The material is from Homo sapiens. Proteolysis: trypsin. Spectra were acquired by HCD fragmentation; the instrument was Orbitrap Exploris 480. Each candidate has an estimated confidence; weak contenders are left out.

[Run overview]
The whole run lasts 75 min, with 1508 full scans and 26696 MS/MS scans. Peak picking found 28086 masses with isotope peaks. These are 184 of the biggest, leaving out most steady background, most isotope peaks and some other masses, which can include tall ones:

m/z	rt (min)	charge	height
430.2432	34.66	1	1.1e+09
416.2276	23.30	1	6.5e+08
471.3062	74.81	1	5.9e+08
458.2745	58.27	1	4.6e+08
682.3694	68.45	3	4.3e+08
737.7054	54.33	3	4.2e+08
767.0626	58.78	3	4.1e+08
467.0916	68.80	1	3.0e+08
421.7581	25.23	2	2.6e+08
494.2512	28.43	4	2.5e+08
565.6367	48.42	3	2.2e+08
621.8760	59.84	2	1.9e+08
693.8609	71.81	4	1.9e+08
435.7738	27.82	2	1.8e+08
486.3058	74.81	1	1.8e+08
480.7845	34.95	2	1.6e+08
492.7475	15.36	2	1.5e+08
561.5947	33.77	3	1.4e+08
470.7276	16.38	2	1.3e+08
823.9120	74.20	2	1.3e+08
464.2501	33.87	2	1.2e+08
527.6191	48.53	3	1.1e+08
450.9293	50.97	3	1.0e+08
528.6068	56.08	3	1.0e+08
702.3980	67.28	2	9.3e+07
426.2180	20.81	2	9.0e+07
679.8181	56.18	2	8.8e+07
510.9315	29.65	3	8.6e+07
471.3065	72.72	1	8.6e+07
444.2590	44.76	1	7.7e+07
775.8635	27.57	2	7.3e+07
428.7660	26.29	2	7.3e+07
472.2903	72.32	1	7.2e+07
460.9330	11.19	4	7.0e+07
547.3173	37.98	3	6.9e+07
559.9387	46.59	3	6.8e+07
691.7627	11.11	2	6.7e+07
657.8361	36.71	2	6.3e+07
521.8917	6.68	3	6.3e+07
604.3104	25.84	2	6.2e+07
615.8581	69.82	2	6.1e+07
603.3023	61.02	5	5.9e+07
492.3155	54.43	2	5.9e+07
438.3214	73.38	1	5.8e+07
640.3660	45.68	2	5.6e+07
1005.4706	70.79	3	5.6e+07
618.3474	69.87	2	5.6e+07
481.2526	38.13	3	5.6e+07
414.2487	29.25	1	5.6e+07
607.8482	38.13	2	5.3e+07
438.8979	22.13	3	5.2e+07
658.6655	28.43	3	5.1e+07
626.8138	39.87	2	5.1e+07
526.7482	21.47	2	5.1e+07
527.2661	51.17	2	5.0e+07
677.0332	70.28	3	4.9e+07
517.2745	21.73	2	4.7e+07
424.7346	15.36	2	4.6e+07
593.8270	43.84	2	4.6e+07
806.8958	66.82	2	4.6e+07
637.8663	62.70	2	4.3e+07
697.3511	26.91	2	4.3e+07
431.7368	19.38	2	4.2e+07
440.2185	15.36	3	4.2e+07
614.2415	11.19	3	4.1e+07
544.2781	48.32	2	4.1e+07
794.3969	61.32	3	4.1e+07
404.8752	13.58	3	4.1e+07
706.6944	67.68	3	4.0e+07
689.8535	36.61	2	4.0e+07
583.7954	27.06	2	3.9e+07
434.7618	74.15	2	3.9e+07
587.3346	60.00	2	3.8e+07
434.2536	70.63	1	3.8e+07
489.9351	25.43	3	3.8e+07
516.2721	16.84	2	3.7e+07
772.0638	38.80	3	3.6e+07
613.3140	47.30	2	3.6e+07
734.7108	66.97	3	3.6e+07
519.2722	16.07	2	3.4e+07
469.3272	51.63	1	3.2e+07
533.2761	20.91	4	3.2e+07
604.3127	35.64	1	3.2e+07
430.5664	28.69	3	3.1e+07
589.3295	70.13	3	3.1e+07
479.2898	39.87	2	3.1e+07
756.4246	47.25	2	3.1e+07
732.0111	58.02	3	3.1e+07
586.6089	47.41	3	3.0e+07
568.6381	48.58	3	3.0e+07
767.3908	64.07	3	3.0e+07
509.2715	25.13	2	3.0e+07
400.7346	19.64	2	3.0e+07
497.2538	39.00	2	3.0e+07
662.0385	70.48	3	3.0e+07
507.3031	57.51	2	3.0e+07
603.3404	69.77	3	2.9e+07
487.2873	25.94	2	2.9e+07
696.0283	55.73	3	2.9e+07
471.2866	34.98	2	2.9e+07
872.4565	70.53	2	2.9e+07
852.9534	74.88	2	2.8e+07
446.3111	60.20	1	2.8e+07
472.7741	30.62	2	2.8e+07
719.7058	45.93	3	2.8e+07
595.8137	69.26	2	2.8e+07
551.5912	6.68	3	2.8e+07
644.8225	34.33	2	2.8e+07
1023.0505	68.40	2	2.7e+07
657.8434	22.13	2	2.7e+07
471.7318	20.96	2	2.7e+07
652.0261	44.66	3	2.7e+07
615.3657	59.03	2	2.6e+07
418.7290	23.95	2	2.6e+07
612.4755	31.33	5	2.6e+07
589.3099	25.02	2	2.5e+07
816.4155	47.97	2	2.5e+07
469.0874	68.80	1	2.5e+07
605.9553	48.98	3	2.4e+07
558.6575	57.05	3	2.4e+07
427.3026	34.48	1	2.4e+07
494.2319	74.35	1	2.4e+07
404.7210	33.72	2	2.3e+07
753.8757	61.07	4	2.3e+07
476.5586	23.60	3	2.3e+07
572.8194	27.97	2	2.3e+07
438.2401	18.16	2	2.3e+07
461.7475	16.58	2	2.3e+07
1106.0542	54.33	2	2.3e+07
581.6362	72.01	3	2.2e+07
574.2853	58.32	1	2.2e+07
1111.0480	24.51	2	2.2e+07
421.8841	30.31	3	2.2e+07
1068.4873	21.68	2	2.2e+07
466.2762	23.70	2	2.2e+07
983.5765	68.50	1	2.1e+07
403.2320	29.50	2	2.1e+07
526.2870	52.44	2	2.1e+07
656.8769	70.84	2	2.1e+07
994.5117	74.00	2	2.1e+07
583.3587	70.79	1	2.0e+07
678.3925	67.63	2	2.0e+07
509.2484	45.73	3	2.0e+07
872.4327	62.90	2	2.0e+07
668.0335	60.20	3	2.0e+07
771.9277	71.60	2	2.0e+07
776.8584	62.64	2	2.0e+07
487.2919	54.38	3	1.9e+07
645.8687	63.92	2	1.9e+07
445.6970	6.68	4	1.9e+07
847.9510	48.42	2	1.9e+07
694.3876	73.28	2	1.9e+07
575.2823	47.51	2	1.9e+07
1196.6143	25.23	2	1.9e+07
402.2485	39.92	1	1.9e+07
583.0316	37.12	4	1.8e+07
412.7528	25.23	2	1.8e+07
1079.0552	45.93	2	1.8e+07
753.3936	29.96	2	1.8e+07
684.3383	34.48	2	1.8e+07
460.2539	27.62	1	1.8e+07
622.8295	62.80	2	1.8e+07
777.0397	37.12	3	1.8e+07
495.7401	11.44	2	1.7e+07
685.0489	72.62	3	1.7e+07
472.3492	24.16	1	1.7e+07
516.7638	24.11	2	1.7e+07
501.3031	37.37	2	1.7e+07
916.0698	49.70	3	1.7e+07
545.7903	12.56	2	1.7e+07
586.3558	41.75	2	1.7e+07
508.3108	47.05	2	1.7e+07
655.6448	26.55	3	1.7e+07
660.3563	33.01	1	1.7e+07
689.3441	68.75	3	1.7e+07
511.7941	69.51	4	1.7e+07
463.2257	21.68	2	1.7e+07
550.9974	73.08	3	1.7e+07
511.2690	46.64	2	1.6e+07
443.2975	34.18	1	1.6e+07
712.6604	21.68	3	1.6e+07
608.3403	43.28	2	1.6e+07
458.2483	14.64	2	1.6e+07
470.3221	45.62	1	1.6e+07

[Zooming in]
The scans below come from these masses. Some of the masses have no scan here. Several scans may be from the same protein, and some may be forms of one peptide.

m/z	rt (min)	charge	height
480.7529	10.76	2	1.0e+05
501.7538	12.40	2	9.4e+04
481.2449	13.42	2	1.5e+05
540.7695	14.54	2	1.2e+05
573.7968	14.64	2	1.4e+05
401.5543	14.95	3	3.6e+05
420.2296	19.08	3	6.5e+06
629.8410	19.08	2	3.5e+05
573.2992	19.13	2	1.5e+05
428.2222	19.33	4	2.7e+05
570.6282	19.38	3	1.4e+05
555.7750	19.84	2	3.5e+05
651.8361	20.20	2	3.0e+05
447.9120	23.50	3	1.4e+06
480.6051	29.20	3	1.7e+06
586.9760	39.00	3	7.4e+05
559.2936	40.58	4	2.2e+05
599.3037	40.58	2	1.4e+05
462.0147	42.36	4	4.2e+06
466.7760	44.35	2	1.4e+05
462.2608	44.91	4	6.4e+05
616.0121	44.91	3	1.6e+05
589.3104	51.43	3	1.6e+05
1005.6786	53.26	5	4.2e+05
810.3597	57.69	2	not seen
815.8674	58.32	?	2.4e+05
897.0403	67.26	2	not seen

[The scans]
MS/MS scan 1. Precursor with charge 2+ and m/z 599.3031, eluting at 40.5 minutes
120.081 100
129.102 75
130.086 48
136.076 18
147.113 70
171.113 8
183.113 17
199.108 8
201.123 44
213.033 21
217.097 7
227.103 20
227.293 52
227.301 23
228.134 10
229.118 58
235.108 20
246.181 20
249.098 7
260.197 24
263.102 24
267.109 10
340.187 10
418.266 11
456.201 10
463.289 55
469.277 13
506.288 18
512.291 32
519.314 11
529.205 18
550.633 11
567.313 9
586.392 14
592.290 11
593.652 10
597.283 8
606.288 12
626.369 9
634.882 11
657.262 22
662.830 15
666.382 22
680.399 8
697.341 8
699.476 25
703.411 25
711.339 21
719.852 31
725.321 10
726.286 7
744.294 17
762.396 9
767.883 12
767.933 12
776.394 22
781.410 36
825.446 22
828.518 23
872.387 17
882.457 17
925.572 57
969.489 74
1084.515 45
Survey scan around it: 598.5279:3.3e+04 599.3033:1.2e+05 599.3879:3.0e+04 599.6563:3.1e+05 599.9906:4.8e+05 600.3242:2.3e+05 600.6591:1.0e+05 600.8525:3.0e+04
Labelled peaks: 147.11 is y1, 260.20 is y2, 418.27 is y4, 519.31 is y5, 666.38 is y6, 781.41 is y7, 882.46 is y8, 969.49 is y9, 1084.52 is y10, 229.12 is b2, 129.10 is y1-H2O, 130.09 is y1-NH3, 201.12 is a2, 120.08 is imm F
Shortlist:
1. LDSTDFTGTIK (confidence 0.99)

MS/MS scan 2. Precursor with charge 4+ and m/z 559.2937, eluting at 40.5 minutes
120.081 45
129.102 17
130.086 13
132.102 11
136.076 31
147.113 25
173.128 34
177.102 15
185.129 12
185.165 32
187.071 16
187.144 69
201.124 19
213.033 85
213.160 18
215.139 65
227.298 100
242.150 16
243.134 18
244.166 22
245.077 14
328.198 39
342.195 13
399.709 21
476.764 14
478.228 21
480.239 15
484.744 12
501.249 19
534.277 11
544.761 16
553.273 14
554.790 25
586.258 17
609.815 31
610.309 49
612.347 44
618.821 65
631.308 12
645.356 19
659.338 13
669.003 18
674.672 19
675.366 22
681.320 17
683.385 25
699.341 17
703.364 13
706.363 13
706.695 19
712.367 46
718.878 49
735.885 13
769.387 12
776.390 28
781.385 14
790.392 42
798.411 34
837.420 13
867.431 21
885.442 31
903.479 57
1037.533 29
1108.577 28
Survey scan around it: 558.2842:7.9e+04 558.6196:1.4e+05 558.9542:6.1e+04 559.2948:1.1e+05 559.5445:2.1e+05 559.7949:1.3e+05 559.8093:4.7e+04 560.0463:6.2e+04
Labelled peaks: 132.10 is y1, 681.32 is y6, 837.42 is y7, 1037.53 is y9, 1108.58 is y10, 554.79 is y10++, 618.82 is y11++, 675.37 is y12++, 718.88 is y13++, 776.39 is y14++, 674.67 is y18+++, 712.37 is y19+++, 213.16 is b2, 612.35 is b5, 683.39 is b6, 342.20 is b6++, 798.41 is b7, 399.71 is b7++, 885.44 is b8, 243.13 is y2-H2O, 609.82 is y11-H2O++, 610.31 is y11-NH3++, 781.39 is b7-NH3, 867.43 is b8-H2O, 185.17 is a2, 173.13 is int(SL-CO), 187.07 is int(AD), 201.12 is int(SL), 242.15 is int(LQ), 245.08 is int(DE)
Shortlist:
1. VLRENADSLQASLRPHADEL (confidence 0.99)

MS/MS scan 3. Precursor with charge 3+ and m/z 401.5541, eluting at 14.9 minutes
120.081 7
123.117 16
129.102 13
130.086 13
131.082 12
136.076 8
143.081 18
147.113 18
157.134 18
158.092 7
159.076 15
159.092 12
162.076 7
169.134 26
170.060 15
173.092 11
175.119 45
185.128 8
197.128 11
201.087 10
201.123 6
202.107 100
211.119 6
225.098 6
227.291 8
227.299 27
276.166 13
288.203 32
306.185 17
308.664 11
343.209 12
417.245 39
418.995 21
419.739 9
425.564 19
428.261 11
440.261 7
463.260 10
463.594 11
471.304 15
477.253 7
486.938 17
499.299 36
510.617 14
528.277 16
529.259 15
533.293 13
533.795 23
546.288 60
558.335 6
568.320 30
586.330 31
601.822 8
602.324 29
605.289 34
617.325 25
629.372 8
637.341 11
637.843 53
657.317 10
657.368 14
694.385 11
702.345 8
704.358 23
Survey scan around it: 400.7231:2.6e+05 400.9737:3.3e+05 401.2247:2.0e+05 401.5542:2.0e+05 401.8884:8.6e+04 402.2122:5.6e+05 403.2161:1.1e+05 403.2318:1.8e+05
Labelled peaks: 175.12 is y1, 288.20 is y2, 417.25 is y3, 546.29 is y4, 617.33 is y5, 704.36 is y6, 428.26 is b4, 499.30 is b5, 586.33 is b6, 657.37 is b7, 158.09 is y1-NH3, 528.28 is y4-H2O, 529.26 is y4-NH3, 211.12 is b2-NH3, 568.32 is b6-H2O, 471.30 is a5, 558.34 is a6, 629.37 is a7
Shortlist:
1. ARISASAEELR (confidence 0.99)

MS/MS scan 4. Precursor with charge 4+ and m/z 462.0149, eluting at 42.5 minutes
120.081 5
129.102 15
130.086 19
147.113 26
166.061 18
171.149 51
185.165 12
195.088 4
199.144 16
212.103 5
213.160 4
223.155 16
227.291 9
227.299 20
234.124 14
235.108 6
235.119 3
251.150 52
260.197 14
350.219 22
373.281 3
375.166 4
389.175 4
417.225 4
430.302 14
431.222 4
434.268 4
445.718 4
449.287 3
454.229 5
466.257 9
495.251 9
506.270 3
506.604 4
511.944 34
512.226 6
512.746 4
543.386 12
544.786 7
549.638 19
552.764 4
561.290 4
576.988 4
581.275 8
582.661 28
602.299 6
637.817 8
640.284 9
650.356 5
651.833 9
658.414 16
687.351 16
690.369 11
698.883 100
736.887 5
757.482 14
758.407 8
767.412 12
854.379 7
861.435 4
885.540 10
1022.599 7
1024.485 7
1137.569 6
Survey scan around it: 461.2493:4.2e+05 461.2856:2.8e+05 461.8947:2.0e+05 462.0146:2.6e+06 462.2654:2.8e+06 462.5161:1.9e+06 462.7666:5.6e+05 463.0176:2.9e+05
Labelled peaks: 147.11 is y1, 260.20 is y2, 373.28 is y3, 430.30 is y4, 543.39 is y5, 658.41 is y6, 757.48 is y7, 885.54 is y8, 1022.60 is y9, 650.36 is y11++, 698.88 is y12++, 466.26 is y12+++, 767.41 is y13++, 511.94 is y13+++, 549.64 is y14+++, 582.66 is y15+++, 199.14 is b2, 449.29 is b4, 544.79 is b9++, 651.83 is b11++, 736.89 is b13++, 129.10 is y1-H2O, 130.09 is y1-NH3, 434.27 is y8-H2O++, 690.37 is y12-NH3++, 758.41 is y13-H2O++, 171.15 is a2, 185.17 is int(VL-CO), 212.10 is int(PN), 213.16 is int(VL), 223.16 is int(LH-CO), 235.12 is int(HP), 251.15 is int(LH), 350.22 is int(VLH), 375.17 is int(PNY), 512.23 is int(HPNY), 640.28 is int(PNYHQ)
Shortlist:
1. VVLHPNYHQVDIGLIK (confidence 0.99)

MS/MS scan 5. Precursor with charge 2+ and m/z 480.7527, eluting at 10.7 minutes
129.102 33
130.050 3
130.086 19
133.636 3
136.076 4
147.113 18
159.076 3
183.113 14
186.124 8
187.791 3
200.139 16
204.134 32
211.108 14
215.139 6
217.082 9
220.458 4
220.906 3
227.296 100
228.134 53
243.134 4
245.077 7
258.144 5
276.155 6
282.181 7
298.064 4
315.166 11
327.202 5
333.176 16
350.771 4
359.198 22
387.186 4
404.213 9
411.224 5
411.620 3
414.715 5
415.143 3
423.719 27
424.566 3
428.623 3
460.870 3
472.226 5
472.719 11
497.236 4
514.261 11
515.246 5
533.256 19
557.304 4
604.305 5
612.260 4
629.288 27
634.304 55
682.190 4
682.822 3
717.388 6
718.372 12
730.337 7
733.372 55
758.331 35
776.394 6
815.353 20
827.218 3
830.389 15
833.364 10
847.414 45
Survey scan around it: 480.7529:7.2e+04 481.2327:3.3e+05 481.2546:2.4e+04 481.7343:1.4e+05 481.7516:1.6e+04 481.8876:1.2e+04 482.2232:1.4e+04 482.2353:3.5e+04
Labelled peaks: 147.11 is y1, 276.16 is y2, 404.21 is y3, 533.26 is y4, 634.30 is y5, 733.37 is y6, 847.41 is y7, 228.13 is b2, 327.20 is b3, 129.10 is y1-H2O, 130.09 is y1-NH3, 258.14 is y2-H2O, 387.19 is y3-NH3, 515.25 is y4-H2O, 830.39 is y7-NH3, 211.11 is b2-NH3, 411.22 is b4-NH3, 200.14 is a2, 315.17 is int(NVT)
Shortlist:
1. LNVTEQEK (confidence 0.99)

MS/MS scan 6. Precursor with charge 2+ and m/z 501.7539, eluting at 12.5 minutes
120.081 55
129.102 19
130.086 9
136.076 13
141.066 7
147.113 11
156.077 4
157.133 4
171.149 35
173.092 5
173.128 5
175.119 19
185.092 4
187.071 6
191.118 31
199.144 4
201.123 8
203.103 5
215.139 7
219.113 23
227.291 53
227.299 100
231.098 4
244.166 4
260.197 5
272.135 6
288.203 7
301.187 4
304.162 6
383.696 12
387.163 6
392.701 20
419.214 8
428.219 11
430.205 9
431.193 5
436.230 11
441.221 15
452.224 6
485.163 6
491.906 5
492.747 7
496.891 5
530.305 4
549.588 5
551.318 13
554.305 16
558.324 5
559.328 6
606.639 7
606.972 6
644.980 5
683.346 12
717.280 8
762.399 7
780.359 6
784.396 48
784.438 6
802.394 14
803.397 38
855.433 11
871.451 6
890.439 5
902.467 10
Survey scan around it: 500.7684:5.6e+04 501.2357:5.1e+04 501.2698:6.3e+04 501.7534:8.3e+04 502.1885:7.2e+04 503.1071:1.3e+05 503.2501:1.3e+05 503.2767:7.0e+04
Labelled peaks: 175.12 is y1, 304.16 is y2, 441.22 is y3, 554.31 is y4, 683.35 is y5, 784.40 is y6, 392.70 is y6++, 855.43 is y7, 428.22 is y7++, 219.11 is b2, 383.70 is y6-H2O++, 419.21 is y7-H2O++, 431.19 is b4-H2O, 191.12 is a2, 492.75 is prec-H2O++, 120.08 is imm F
Shortlist:
1. FATELHER (confidence 0.99)

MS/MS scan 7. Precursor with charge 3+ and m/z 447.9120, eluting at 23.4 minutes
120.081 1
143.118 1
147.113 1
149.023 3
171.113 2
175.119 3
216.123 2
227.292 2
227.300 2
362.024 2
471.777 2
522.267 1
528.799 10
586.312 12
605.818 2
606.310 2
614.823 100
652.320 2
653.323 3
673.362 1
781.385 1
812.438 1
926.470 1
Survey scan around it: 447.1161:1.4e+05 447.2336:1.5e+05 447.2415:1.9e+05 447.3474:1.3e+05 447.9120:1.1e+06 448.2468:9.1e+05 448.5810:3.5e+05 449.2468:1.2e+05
Labelled peaks: 175.12 is y1, 216.12 is y3++, 673.36 is y5, 471.78 is y7++, 528.80 is y8++, 586.31 is y9++, 614.82 is y10++, 171.11 is b2, 812.44 is y6-NH3, 605.82 is y10-H2O++, 606.31 is y10-NH3++, 781.39 is b7-NH3, 143.12 is a2
Shortlist:
1. IGDNLRELQQR (confidence 0.99)

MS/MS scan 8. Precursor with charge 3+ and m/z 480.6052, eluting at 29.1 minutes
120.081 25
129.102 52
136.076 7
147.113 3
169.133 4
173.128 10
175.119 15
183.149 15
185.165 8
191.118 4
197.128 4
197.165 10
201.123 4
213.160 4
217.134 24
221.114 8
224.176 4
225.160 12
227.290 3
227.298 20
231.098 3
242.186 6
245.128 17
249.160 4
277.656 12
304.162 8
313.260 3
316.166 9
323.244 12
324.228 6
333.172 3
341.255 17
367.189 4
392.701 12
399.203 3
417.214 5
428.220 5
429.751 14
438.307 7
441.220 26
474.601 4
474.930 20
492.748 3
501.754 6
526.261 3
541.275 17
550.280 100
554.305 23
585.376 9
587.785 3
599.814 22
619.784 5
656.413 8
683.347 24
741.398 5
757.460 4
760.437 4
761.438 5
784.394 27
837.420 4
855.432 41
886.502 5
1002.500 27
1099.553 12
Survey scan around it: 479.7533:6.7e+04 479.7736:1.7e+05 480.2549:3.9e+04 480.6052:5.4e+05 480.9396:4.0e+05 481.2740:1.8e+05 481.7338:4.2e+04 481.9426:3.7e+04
Against scan 6, this peptide measures about 437.30 Da heavier. Shared peaks include that scan's y2, y3, y4, y5, y6, y6++, y7 and y7++. Shifted by that mass: scan 6's b2 to 656.41 (b6 here).
Labelled peaks: 175.12 is y1, 304.16 is y2, 441.22 is y3, 221.11 is y3++, 554.31 is y4, 277.66 is y4++, 683.35 is y5, 784.39 is y6, 392.70 is y6++, 855.43 is y7, 428.22 is y7++, 1002.50 is y8, 501.75 is y8++, 1099.55 is y9, 550.28 is y9++, 367.19 is y9+++, 599.81 is y10++, 242.19 is b2, 341.26 is b3, 438.31 is b4, 585.38 is b5, 656.41 is b6, 757.46 is b7, 886.50 is b8, 333.17 is y5-H2O++, 837.42 is y7-H2O, 492.75 is y8-H2O++, 541.28 is y9-H2O++, 224.18 is b2-H2O, 225.16 is b2-NH3, 323.24 is b3-H2O, 324.23 is b3-NH3, 313.26 is a3, 474.60 is prec-H2O+++, 474.93 is prec-NH3+++, 169.13 is int(VP-CO), 185.17 is int(LV-CO), 197.13 is int(VP), 213.16 is int(LV), 217.13 is int(PF-CO), 231.10 is int(TE), 245.13 is int(PF), 316.17 is int(PFA), 417.21 is int(PFAT), 120.08 is imm F
Shortlist:
1. KLVPFATELHER (confidence 0.99)

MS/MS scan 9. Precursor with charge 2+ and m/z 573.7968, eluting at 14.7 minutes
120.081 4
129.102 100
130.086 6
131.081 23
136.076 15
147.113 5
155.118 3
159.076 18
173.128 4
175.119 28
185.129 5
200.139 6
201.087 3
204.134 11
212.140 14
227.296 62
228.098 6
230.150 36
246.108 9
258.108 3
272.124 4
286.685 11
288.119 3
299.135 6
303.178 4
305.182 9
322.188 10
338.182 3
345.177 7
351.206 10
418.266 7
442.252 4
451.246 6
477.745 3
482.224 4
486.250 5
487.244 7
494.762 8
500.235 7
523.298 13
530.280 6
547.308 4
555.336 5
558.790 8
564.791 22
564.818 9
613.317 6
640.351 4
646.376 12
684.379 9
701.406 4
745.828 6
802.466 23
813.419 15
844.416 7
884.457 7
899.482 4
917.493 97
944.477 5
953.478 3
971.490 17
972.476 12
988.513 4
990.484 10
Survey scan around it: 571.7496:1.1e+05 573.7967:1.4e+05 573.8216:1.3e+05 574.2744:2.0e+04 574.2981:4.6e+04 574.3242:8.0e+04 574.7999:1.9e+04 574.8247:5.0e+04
Labelled peaks: 175.12 is y1, 303.18 is y2, 701.41 is y5, 351.21 is y5++, 451.25 is y7++, 988.51 is y8, 494.76 is y8++, 530.28 is y9++, 159.08 is b2, 246.11 is b3, 844.42 is b8, 972.48 is b9, 442.25 is y3-NH3, 555.34 is y4-NH3, 684.38 is y5-NH3, 813.42 is y6-NH3, 884.46 is y7-NH3, 971.49 is y8-NH3, 486.25 is y8-NH3++, 228.10 is b3-H2O, 299.14 is b4-H2O, 131.08 is a2, 944.48 is a9, 564.79 is prec-H2O++, 288.12 is int(SAE)
Shortlist:
1. SASAEELRQR (confidence 0.99)

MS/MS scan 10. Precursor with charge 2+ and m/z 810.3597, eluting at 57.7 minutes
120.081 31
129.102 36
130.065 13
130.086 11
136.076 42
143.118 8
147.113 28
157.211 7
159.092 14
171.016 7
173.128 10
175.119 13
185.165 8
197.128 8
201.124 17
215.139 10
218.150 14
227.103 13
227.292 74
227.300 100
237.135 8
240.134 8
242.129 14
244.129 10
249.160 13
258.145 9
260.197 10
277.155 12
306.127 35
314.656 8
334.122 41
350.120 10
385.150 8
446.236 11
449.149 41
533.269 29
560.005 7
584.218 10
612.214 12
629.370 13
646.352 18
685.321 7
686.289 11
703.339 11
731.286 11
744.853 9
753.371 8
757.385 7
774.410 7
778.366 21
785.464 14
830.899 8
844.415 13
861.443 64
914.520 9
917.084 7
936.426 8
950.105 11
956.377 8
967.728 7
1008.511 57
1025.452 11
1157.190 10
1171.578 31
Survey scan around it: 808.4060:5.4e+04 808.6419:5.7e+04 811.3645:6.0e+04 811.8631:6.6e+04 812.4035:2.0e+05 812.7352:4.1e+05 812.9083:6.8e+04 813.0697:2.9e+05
Labelled peaks: 147.11 is y1, 218.15 is y2, 446.24 is y4, 533.27 is y5, 646.35 is y6, 774.41 is y7, 861.44 is y8, 1008.51 is y9, 1171.58 is y10, 334.12 is b2, 449.15 is b3, 612.21 is b4, 129.10 is y1-H2O, 130.09 is y1-NH3, 201.12 is y2-NH3, 757.39 is y7-NH3, 844.42 is y8-NH3, 385.15 is b3-CH4SO, 306.13 is a2, 584.22 is a4, 778.37 is prec-CH4SO++, 120.08 is imm F, 136.08 is imm Y, 159.09 is imm W
Shortlist:
1. M(ox)WDYFSQLSNNAK (confidence 0.60)
2. MW(ox)DYFSQLSNNAK (confidence 0.35)
The site of the modification is ambiguous.

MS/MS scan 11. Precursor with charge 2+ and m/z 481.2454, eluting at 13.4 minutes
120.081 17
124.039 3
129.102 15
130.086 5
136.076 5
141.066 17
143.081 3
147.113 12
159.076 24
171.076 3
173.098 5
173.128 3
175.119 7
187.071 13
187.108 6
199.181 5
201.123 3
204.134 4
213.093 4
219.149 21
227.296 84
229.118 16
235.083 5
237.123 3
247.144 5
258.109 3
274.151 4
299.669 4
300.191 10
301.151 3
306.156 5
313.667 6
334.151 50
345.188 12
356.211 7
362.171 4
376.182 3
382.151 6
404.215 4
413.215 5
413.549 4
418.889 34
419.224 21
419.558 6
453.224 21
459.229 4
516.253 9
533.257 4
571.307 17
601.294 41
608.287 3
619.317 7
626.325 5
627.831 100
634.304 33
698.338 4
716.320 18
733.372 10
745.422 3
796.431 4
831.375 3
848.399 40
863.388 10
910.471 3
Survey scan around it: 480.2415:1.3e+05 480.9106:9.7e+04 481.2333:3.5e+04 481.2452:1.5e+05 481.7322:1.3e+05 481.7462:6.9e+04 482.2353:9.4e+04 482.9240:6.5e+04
Relative to scan 5, the neutral mass is about 0.99 Da heavier. Recurring here: that scan's y1, y3, y4, y5 and y6. Moved by the same mass: that scan's b2 to 229.12, y7 to 848.40.
Labelled peaks: 147.11 is y1, 404.22 is y3, 533.26 is y4, 634.30 is y5, 733.37 is y6, 848.40 is y7, 229.12 is b2, 129.10 is y1-H2O, 130.09 is y1-NH3, 831.38 is y7-NH3, 201.12 is a2, 300.19 is a3
Shortlist:
1. LN(deam)VTEQEK (confidence 0.99)

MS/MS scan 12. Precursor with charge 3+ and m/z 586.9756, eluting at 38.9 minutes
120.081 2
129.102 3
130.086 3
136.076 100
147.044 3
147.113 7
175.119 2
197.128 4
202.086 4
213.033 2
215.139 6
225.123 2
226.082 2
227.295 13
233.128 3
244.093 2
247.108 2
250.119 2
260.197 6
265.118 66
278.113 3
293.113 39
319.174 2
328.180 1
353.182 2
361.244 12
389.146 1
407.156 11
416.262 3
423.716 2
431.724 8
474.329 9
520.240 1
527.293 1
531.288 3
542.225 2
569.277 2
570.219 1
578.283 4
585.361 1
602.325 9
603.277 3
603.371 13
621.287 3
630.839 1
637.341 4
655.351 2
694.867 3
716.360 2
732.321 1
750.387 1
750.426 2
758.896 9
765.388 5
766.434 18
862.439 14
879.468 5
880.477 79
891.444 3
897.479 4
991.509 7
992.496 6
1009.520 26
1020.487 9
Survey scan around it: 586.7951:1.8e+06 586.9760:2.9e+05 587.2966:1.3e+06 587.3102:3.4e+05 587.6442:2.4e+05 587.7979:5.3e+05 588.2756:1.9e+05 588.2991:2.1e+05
Labelled peaks: 175.12 is y1, 416.26 is y3, 531.29 is y4, 602.33 is y5, 765.39 is y6, 862.44 is y7, 431.72 is y7++, 630.84 is y10++, 694.87 is y11++, 758.90 is y12++, 655.35 is b5, 328.18 is b5++, 897.48 is b7, 750.39 is y12-NH3++, 225.12 is b2-H2O, 353.18 is b3-H2O, 637.34 is b5-H2O, 319.17 is b5-H2O++, 750.43 is b6-H2O, 879.47 is b7-H2O, 215.14 is a2, 527.29 is int(QRLE), 136.08 is imm Y
Shortlist:
1. ELQQRLEPYADQLR (confidence 0.99)

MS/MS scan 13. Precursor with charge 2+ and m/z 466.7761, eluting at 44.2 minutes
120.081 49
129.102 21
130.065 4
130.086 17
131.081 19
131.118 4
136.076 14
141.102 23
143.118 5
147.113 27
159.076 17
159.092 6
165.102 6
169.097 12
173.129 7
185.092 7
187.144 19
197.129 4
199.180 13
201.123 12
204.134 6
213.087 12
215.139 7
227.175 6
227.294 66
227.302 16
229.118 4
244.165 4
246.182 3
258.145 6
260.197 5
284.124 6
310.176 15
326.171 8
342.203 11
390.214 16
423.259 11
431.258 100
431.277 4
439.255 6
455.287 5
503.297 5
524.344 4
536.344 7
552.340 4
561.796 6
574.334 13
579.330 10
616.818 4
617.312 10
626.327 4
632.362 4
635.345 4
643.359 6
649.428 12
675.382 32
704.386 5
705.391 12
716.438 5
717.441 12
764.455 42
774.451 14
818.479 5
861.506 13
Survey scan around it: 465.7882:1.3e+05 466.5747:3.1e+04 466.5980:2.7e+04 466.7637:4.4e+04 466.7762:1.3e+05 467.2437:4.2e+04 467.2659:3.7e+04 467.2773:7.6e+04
Labelled peaks: 147.11 is y1, 260.20 is y2, 423.26 is y3, 229.12 is b2, 342.20 is b3, 439.26 is b4, 129.10 is y1-H2O, 130.09 is y1-NH3, 201.12 is a2, 136.08 is imm Y
Shortlist:
1. VQ(deam)LPAYLK (confidence 0.80)

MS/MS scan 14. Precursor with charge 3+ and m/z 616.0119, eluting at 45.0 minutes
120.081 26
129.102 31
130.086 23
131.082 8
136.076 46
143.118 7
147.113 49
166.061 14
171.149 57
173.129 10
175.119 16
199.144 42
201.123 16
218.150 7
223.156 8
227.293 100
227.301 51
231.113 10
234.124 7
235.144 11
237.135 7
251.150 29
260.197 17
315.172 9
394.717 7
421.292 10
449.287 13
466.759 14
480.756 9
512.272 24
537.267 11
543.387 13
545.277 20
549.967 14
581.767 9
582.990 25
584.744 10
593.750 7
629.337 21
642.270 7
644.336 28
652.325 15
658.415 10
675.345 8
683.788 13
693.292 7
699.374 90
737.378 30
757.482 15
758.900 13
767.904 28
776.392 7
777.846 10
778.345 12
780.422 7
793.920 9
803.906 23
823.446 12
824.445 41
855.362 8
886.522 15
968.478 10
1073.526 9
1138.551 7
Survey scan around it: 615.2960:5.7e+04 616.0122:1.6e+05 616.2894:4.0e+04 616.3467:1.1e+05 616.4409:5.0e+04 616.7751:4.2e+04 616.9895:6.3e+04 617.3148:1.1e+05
Against scan 4, this peptide measures about 0.98 Da heavier. The peaks in common include that scan's b2, b4, y1, y2, y5, y6 and y7. Moved by the same mass, divided by the ion's charge: scan 4's b9++ to 545.28, b11++ to 652.33, b13++ to 737.38, y8 to 886.52, y12++ to 699.37.
Labelled peaks: 147.11 is y1, 260.20 is y2, 543.39 is y5, 658.42 is y6, 757.48 is y7, 886.52 is y8, 699.37 is y12++, 767.90 is y13++, 512.27 is y13+++, 824.45 is y14++, 549.97 is y14+++, 582.99 is y15+++, 199.14 is b2, 449.29 is b4, 823.45 is b7, 480.76 is b8++, 545.28 is b9++, 652.33 is b11++, 737.38 is b13++, 793.92 is b14++, 129.10 is y1-H2O, 130.09 is y1-NH3, 758.90 is y13-H2O++, 171.15 is a2, 421.29 is a4, 223.16 is int(LH-CO), 251.15 is int(LH), 136.08 is imm Y
Shortlist:
1. VVLHPNYHQ(deam)VDIGLIK (confidence 0.99)

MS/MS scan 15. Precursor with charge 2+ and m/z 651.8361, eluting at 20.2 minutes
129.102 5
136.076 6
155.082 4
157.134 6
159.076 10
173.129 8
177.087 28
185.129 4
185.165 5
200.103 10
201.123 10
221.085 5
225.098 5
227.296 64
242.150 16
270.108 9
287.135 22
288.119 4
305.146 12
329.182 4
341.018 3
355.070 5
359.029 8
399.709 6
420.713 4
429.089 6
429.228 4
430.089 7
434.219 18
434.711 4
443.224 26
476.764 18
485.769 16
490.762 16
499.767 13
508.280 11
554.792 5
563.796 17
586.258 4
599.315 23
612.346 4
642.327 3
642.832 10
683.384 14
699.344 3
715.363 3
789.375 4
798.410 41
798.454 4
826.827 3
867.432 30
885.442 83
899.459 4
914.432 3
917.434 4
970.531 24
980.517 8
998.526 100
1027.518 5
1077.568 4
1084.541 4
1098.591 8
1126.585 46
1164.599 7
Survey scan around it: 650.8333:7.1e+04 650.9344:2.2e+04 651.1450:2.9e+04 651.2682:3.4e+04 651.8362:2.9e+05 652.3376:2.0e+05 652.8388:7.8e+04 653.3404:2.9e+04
Compared with scan 2, the neutral mass is about 931.49 Da lighter. Recurring here: that scan's b5, b6, b7, b7++ and b8. Shifted by that mass: that scan's y10 to 177.09 (y2 here).
Labelled peaks: 177.09 is y2, 305.15 is y3, 612.35 is b5, 683.38 is b6, 798.41 is b7, 399.71 is b7++, 885.44 is b8, 443.22 is b8++, 998.53 is b9, 499.77 is b9++, 1126.59 is b10, 563.80 is b10++, 599.32 is b11++, 159.08 is y2-H2O, 287.14 is y3-H2O, 288.12 is y3-NH3, 867.43 is b8-H2O, 434.22 is b8-H2O++, 434.71 is b8-NH3++, 980.52 is b9-H2O, 490.76 is b9-H2O++, 554.79 is b10-H2O++, 185.17 is a2, 970.53 is a9, 1098.59 is a10, 642.83 is prec-H2O++, 173.13 is int(SL-CO), 200.10 is int(QA), 201.12 is int(SL), 242.15 is int(LQ), 329.18 is int(SLQ)
Shortlist:
1. VLRENADSLQAS (confidence 0.99)

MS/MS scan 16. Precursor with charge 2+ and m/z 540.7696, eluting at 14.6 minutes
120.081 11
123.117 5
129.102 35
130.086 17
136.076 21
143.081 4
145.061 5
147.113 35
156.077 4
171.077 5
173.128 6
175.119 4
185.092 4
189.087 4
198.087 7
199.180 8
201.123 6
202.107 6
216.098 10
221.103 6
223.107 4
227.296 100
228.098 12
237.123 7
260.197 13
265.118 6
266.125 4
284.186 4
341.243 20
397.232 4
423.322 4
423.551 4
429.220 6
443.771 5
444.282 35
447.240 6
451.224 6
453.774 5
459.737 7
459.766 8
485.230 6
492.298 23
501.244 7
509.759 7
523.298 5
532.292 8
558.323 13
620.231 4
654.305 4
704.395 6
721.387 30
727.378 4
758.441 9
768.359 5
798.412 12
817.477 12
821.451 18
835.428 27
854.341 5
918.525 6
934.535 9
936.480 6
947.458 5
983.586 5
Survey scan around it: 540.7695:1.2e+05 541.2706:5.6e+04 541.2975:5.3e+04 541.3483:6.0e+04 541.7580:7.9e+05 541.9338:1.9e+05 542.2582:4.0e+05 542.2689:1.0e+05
Labelled peaks: 147.11 is y1, 260.20 is y2, 444.28 is y4, 558.32 is y5, 721.39 is y6, 835.43 is y7, 936.48 is y8, 145.06 is b2, 129.10 is y1-H2O, 130.09 is y1-NH3, 459.74 is y8-H2O++, 228.10 is b3-H2O, 620.23 is b6-NH3, 136.08 is imm Y
Shortlist:
1. GSTNYNPSLK (confidence 0.99)

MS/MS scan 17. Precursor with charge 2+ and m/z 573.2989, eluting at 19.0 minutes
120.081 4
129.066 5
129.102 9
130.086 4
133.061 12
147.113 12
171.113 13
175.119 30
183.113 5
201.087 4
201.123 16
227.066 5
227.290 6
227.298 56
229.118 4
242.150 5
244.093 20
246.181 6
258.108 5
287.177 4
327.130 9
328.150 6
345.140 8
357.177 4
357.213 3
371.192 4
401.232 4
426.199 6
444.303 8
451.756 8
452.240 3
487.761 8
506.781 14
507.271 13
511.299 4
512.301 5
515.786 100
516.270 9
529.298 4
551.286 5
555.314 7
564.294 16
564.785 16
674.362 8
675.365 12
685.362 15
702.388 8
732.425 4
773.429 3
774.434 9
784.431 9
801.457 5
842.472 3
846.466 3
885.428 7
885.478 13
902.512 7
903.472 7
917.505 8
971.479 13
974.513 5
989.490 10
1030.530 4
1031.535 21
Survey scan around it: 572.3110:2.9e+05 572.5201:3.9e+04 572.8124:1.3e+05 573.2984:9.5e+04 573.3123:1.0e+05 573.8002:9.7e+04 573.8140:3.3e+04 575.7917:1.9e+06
Labelled peaks: 175.12 is y1, 444.30 is y3, 287.18 is y4++, 702.39 is y5, 801.46 is y6, 401.23 is y6++, 902.51 is y7, 451.76 is y7++, 515.79 is y8++, 244.09 is b2, 345.14 is b3, 971.48 is b8, 685.36 is y5-NH3, 784.43 is y6-NH3, 885.48 is y7-NH3, 506.78 is y8-H2O++, 507.27 is y8-NH3++, 227.07 is b2-NH3, 327.13 is b3-H2O, 426.20 is b4-H2O, 564.29 is prec-H2O++, 564.79 is prec-NH3++, 183.11 is int(TV-H2O), 201.12 is int(TV), 229.12 is int(VE)
Shortlist:
1. DQTVEELRR (confidence 0.99)

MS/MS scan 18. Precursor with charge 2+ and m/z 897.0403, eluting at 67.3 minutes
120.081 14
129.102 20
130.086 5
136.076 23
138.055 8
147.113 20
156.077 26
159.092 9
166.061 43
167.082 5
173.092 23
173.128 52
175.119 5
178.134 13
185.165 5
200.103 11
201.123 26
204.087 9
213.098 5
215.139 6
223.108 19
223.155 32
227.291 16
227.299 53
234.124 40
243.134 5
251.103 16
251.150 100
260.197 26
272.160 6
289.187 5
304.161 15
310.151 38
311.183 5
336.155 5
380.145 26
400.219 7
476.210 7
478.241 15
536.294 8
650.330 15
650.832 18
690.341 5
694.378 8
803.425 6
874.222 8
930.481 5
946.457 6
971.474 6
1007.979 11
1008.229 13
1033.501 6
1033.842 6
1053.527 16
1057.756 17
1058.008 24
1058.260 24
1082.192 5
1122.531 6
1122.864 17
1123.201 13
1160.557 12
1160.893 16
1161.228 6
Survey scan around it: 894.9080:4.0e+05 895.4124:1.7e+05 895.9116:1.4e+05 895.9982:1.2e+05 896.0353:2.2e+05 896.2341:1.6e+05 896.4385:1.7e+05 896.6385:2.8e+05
Labelled peaks: no ion series assigned
Shortlist: no confident match

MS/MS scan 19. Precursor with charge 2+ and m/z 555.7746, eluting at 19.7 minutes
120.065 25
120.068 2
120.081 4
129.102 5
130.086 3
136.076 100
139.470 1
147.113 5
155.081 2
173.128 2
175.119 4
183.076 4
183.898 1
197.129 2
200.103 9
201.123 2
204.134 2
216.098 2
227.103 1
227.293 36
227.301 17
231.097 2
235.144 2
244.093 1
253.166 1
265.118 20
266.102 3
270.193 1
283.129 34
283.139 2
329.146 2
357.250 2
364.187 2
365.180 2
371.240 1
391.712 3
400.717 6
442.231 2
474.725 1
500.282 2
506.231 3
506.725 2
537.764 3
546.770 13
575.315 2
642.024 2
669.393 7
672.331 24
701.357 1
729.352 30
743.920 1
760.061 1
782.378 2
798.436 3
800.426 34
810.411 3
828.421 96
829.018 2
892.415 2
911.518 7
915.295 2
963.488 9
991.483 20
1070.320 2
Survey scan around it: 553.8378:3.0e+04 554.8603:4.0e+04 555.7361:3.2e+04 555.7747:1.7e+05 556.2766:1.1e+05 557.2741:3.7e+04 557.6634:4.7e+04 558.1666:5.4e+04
Labelled peaks: 120.07 is y1, 283.13 is y2, 270.19 is b2, 371.24 is b3, 500.28 is b4, 672.33 is b6, 729.35 is b7, 365.18 is b7++, 828.42 is b8, 991.48 is b9, 265.12 is y2-H2O, 364.19 is y3-H2O, 253.17 is b2-NH3, 810.41 is b8-H2O, 701.36 is a7, 800.43 is a8, 963.49 is a9, 546.77 is prec-H2O++, 231.10 is int(TE), 329.15 is int(GDGV), 136.08 is imm Y
Shortlist:
1. LRTEGDGVYT (confidence 0.99)

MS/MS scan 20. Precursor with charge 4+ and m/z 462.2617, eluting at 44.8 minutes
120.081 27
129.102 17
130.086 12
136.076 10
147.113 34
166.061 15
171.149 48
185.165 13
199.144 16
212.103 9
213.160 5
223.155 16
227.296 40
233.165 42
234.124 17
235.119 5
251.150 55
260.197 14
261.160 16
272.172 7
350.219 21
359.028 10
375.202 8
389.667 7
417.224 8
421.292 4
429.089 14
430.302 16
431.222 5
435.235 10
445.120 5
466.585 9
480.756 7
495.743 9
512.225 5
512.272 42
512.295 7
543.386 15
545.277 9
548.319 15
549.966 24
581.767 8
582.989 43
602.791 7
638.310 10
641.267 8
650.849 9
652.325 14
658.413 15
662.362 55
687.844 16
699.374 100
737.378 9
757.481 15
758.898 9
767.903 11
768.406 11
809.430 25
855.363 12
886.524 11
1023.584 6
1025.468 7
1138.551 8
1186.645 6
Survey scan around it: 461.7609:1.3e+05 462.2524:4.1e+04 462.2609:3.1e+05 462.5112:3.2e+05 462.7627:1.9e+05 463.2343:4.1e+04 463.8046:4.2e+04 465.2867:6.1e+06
The same neutral mass as scan 14, in a different charge state and at about the same time. The peaks in common include that scan's y6, y7, y8, y12++, y13++, y13+++, y14+++ and y15+++.
Labelled peaks: 147.11 is y1, 260.20 is y2, 430.30 is y4, 543.39 is y5, 658.41 is y6, 757.48 is y7, 886.52 is y8, 1023.58 is y9, 512.30 is y9++, 1186.65 is y10, 650.85 is y11++, 699.37 is y12++, 466.59 is y12+++, 767.90 is y13++, 512.27 is y13+++, 549.97 is y14+++, 582.99 is y15+++, 199.14 is b2, 480.76 is b8++, 545.28 is b9++, 652.33 is b11++, 737.38 is b13++, 129.10 is y1-H2O, 130.09 is y1-NH3, 758.90 is y13-H2O++, 171.15 is a2, 185.17 is int(VL-CO), 212.10 is int(PN), 213.16 is int(VL), 223.16 is int(LH-CO), 235.12 is int(HP), 251.15 is int(LH), 350.22 is int(VLH), 512.23 is int(HPNY), 641.27 is int(PNYHQ(deam)), 136.08 is imm Y, 768.41 is y13++ isotope
Shortlist:
1. VVLHPNYHQ(deam)VDIGLIK (confidence 0.99)

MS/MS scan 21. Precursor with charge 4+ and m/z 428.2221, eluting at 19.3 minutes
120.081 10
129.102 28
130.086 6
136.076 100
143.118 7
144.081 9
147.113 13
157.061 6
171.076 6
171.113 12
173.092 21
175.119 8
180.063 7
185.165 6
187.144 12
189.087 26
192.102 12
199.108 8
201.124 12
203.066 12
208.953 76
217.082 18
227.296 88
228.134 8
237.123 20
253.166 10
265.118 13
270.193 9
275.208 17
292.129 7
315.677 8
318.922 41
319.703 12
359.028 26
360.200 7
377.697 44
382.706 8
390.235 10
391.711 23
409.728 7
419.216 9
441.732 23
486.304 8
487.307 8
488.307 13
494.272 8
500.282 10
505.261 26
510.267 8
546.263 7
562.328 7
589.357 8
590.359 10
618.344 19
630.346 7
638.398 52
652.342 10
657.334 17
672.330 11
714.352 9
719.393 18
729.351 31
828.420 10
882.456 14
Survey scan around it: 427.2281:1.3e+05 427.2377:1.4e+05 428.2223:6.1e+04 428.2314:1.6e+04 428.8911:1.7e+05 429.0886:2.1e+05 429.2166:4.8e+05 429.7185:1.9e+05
Against scan 19, this peptide measures about 599.32 Da heavier. Shared peaks include scan 19's b2, b4, b6, b7 and b8. Moved by the same mass: that scan's y1 to 719.39 (y6 here), y2 to 882.46 (y7 here).
Labelled peaks: 147.11 is y1, 275.21 is y2, 390.24 is y3, 505.26 is y4, 618.34 is y5, 719.39 is y6, 360.20 is y6++, 882.46 is y7, 441.73 is y7++, 270.19 is b2, 500.28 is b4, 672.33 is b6, 729.35 is b7, 828.42 is b8, 129.10 is y1-H2O, 130.09 is y1-NH3, 253.17 is b2-NH3, 136.08 is imm Y
Shortlist:
1. LRTEGDGVYTLN(deam)DKK (confidence 0.99)

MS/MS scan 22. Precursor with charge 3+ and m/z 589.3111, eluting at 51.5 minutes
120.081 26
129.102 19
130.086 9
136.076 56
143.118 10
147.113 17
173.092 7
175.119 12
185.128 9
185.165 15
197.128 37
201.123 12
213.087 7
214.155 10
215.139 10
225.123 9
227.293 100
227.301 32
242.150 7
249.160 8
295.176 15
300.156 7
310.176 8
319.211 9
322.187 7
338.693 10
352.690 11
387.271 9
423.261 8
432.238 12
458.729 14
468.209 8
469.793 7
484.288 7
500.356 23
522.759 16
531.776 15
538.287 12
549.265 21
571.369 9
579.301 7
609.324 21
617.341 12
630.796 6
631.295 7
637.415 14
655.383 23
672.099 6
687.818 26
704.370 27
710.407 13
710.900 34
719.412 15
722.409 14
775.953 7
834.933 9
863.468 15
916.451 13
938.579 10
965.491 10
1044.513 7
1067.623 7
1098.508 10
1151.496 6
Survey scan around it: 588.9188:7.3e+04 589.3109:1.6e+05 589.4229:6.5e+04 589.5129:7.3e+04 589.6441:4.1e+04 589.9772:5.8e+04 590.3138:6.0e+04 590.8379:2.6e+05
Labelled peaks: 147.11 is y1, 310.18 is y2, 423.26 is y3, 538.29 is y4, 609.32 is y5, 722.41 is y6, 965.49 is y8, 531.78 is y9++, 834.93 is y14++, 617.34 is b5, 704.37 is b6, 352.69 is b6++, 916.45 is b8, 458.73 is b8++, 1044.51 is b9, 522.76 is b9++, 579.30 is b10++, 129.10 is y1-H2O, 130.09 is y1-NH3, 300.16 is int(LAD), 136.08 is imm Y
Shortlist:
1. PSRYISPDQLADLYK (confidence 0.99)

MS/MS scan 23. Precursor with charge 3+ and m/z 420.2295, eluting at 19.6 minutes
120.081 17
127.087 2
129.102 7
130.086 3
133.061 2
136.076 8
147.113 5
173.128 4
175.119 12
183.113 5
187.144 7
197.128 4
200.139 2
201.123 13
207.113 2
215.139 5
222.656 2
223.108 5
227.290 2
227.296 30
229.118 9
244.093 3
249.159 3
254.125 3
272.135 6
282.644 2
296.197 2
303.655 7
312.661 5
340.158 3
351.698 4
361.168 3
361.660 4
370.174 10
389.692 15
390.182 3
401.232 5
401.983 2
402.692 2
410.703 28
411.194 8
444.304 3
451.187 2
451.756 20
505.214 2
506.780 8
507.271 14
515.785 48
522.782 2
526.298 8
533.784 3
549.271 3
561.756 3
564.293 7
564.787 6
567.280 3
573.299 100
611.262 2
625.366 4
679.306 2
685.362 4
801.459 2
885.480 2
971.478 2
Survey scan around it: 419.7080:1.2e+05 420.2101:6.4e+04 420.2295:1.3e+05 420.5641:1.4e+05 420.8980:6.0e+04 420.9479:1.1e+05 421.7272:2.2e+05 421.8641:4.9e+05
Relative to scan 17, this peptide measures about 113.08 Da heavier. Shared peaks include that scan's y1, y3, y6, y6++, y7++ and y8++.
Labelled peaks: 175.12 is y1, 444.30 is y3, 222.66 is y3++, 351.70 is y5++, 801.46 is y6, 401.23 is y6++, 451.76 is y7++, 515.79 is y8++, 573.30 is y9++, 229.12 is b2, 685.36 is y5-NH3, 885.48 is y7-NH3, 506.78 is y8-H2O++, 507.27 is y8-NH3++, 564.29 is y9-H2O++, 564.79 is y9-NH3++, 533.78 is b9-H2O++, 201.12 is a2, 244.09 is int(DQ)
Shortlist:
1. IDQTVEELRR (confidence 0.99)

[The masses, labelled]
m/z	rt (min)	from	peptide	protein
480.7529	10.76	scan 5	LNVTEQEK	ENO1
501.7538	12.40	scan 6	FATELHER	APOA4
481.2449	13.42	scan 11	LN(deam)VTEQEK	ENO1
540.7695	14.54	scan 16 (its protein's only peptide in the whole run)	GSTNYNPSLK	IGHV4-34 (or a close relative) (rests on one peptide)
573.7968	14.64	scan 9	SASAEELRQR	APOA4
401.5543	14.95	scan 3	ARISASAEELR	APOA4
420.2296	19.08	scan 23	IDQTVEELRR	APOA4
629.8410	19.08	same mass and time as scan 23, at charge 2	IDQTVEELRR	APOA4
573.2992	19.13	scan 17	DQTVEELRR	APOA4
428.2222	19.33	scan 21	LRTEGDGVYTLN(deam)DKK	HPR (or a close relative)
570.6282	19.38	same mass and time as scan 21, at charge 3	LRTEGDGVYTLN(deam)DKK	HPR (or a close relative)
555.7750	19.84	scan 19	LRTEGDGVYT	HPR (or a close relative)
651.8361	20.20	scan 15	VLRENADSLQAS	APOA4
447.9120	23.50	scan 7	IGDNLRELQQR	APOA4
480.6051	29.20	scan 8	KLVPFATELHER	APOA4
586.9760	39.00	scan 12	ELQQRLEPYADQLR	APOA4
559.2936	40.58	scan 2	VLRENADSLQASLRPHADEL	APOA4
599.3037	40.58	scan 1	LDSTDFTGTIK	TFRC
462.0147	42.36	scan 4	VVLHPNYHQVDIGLIK	HPR
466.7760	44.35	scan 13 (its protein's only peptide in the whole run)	VQ(deam)LPAYLK (uncertain)	CISD2, if the peptide is right (rests on one peptide)
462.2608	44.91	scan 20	VVLHPNYHQ(deam)VDIGLIK	HPR
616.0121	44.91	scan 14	VVLHPNYHQ(deam)VDIGLIK	HPR
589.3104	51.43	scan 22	PSRYISPDQLADLYK	ENO1
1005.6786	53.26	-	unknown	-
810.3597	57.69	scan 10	M(ox)WDYFSQLSNNAK (site uncertain)	APOA4
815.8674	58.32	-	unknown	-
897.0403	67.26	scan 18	unknown	-

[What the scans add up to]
- Scans 2, 3, 6, 7, 8, 9, 10, 12, 15, 17 and 23: 11 peptides of Apolipoprotein A-IV (APOA4, P06727). These scans cover residues 31-43, 79-90, 124-143, 167-186, 212-221 and 254-266 of its 396 residues.
- Scans 4, 14, 19, 20 and 21: 3 peptides of Haptoglobin-related protein (HPR, P00739). These scans cover residues 59-73 and 178-193 of its 348 residues. 2 of the peptides could also come from a close relative.
- Scans 5, 11 and 22: 2 peptides of Alpha-enolase (ENO1, P06733). These scans cover residues 82-89 and 267-281 of its 434 residues.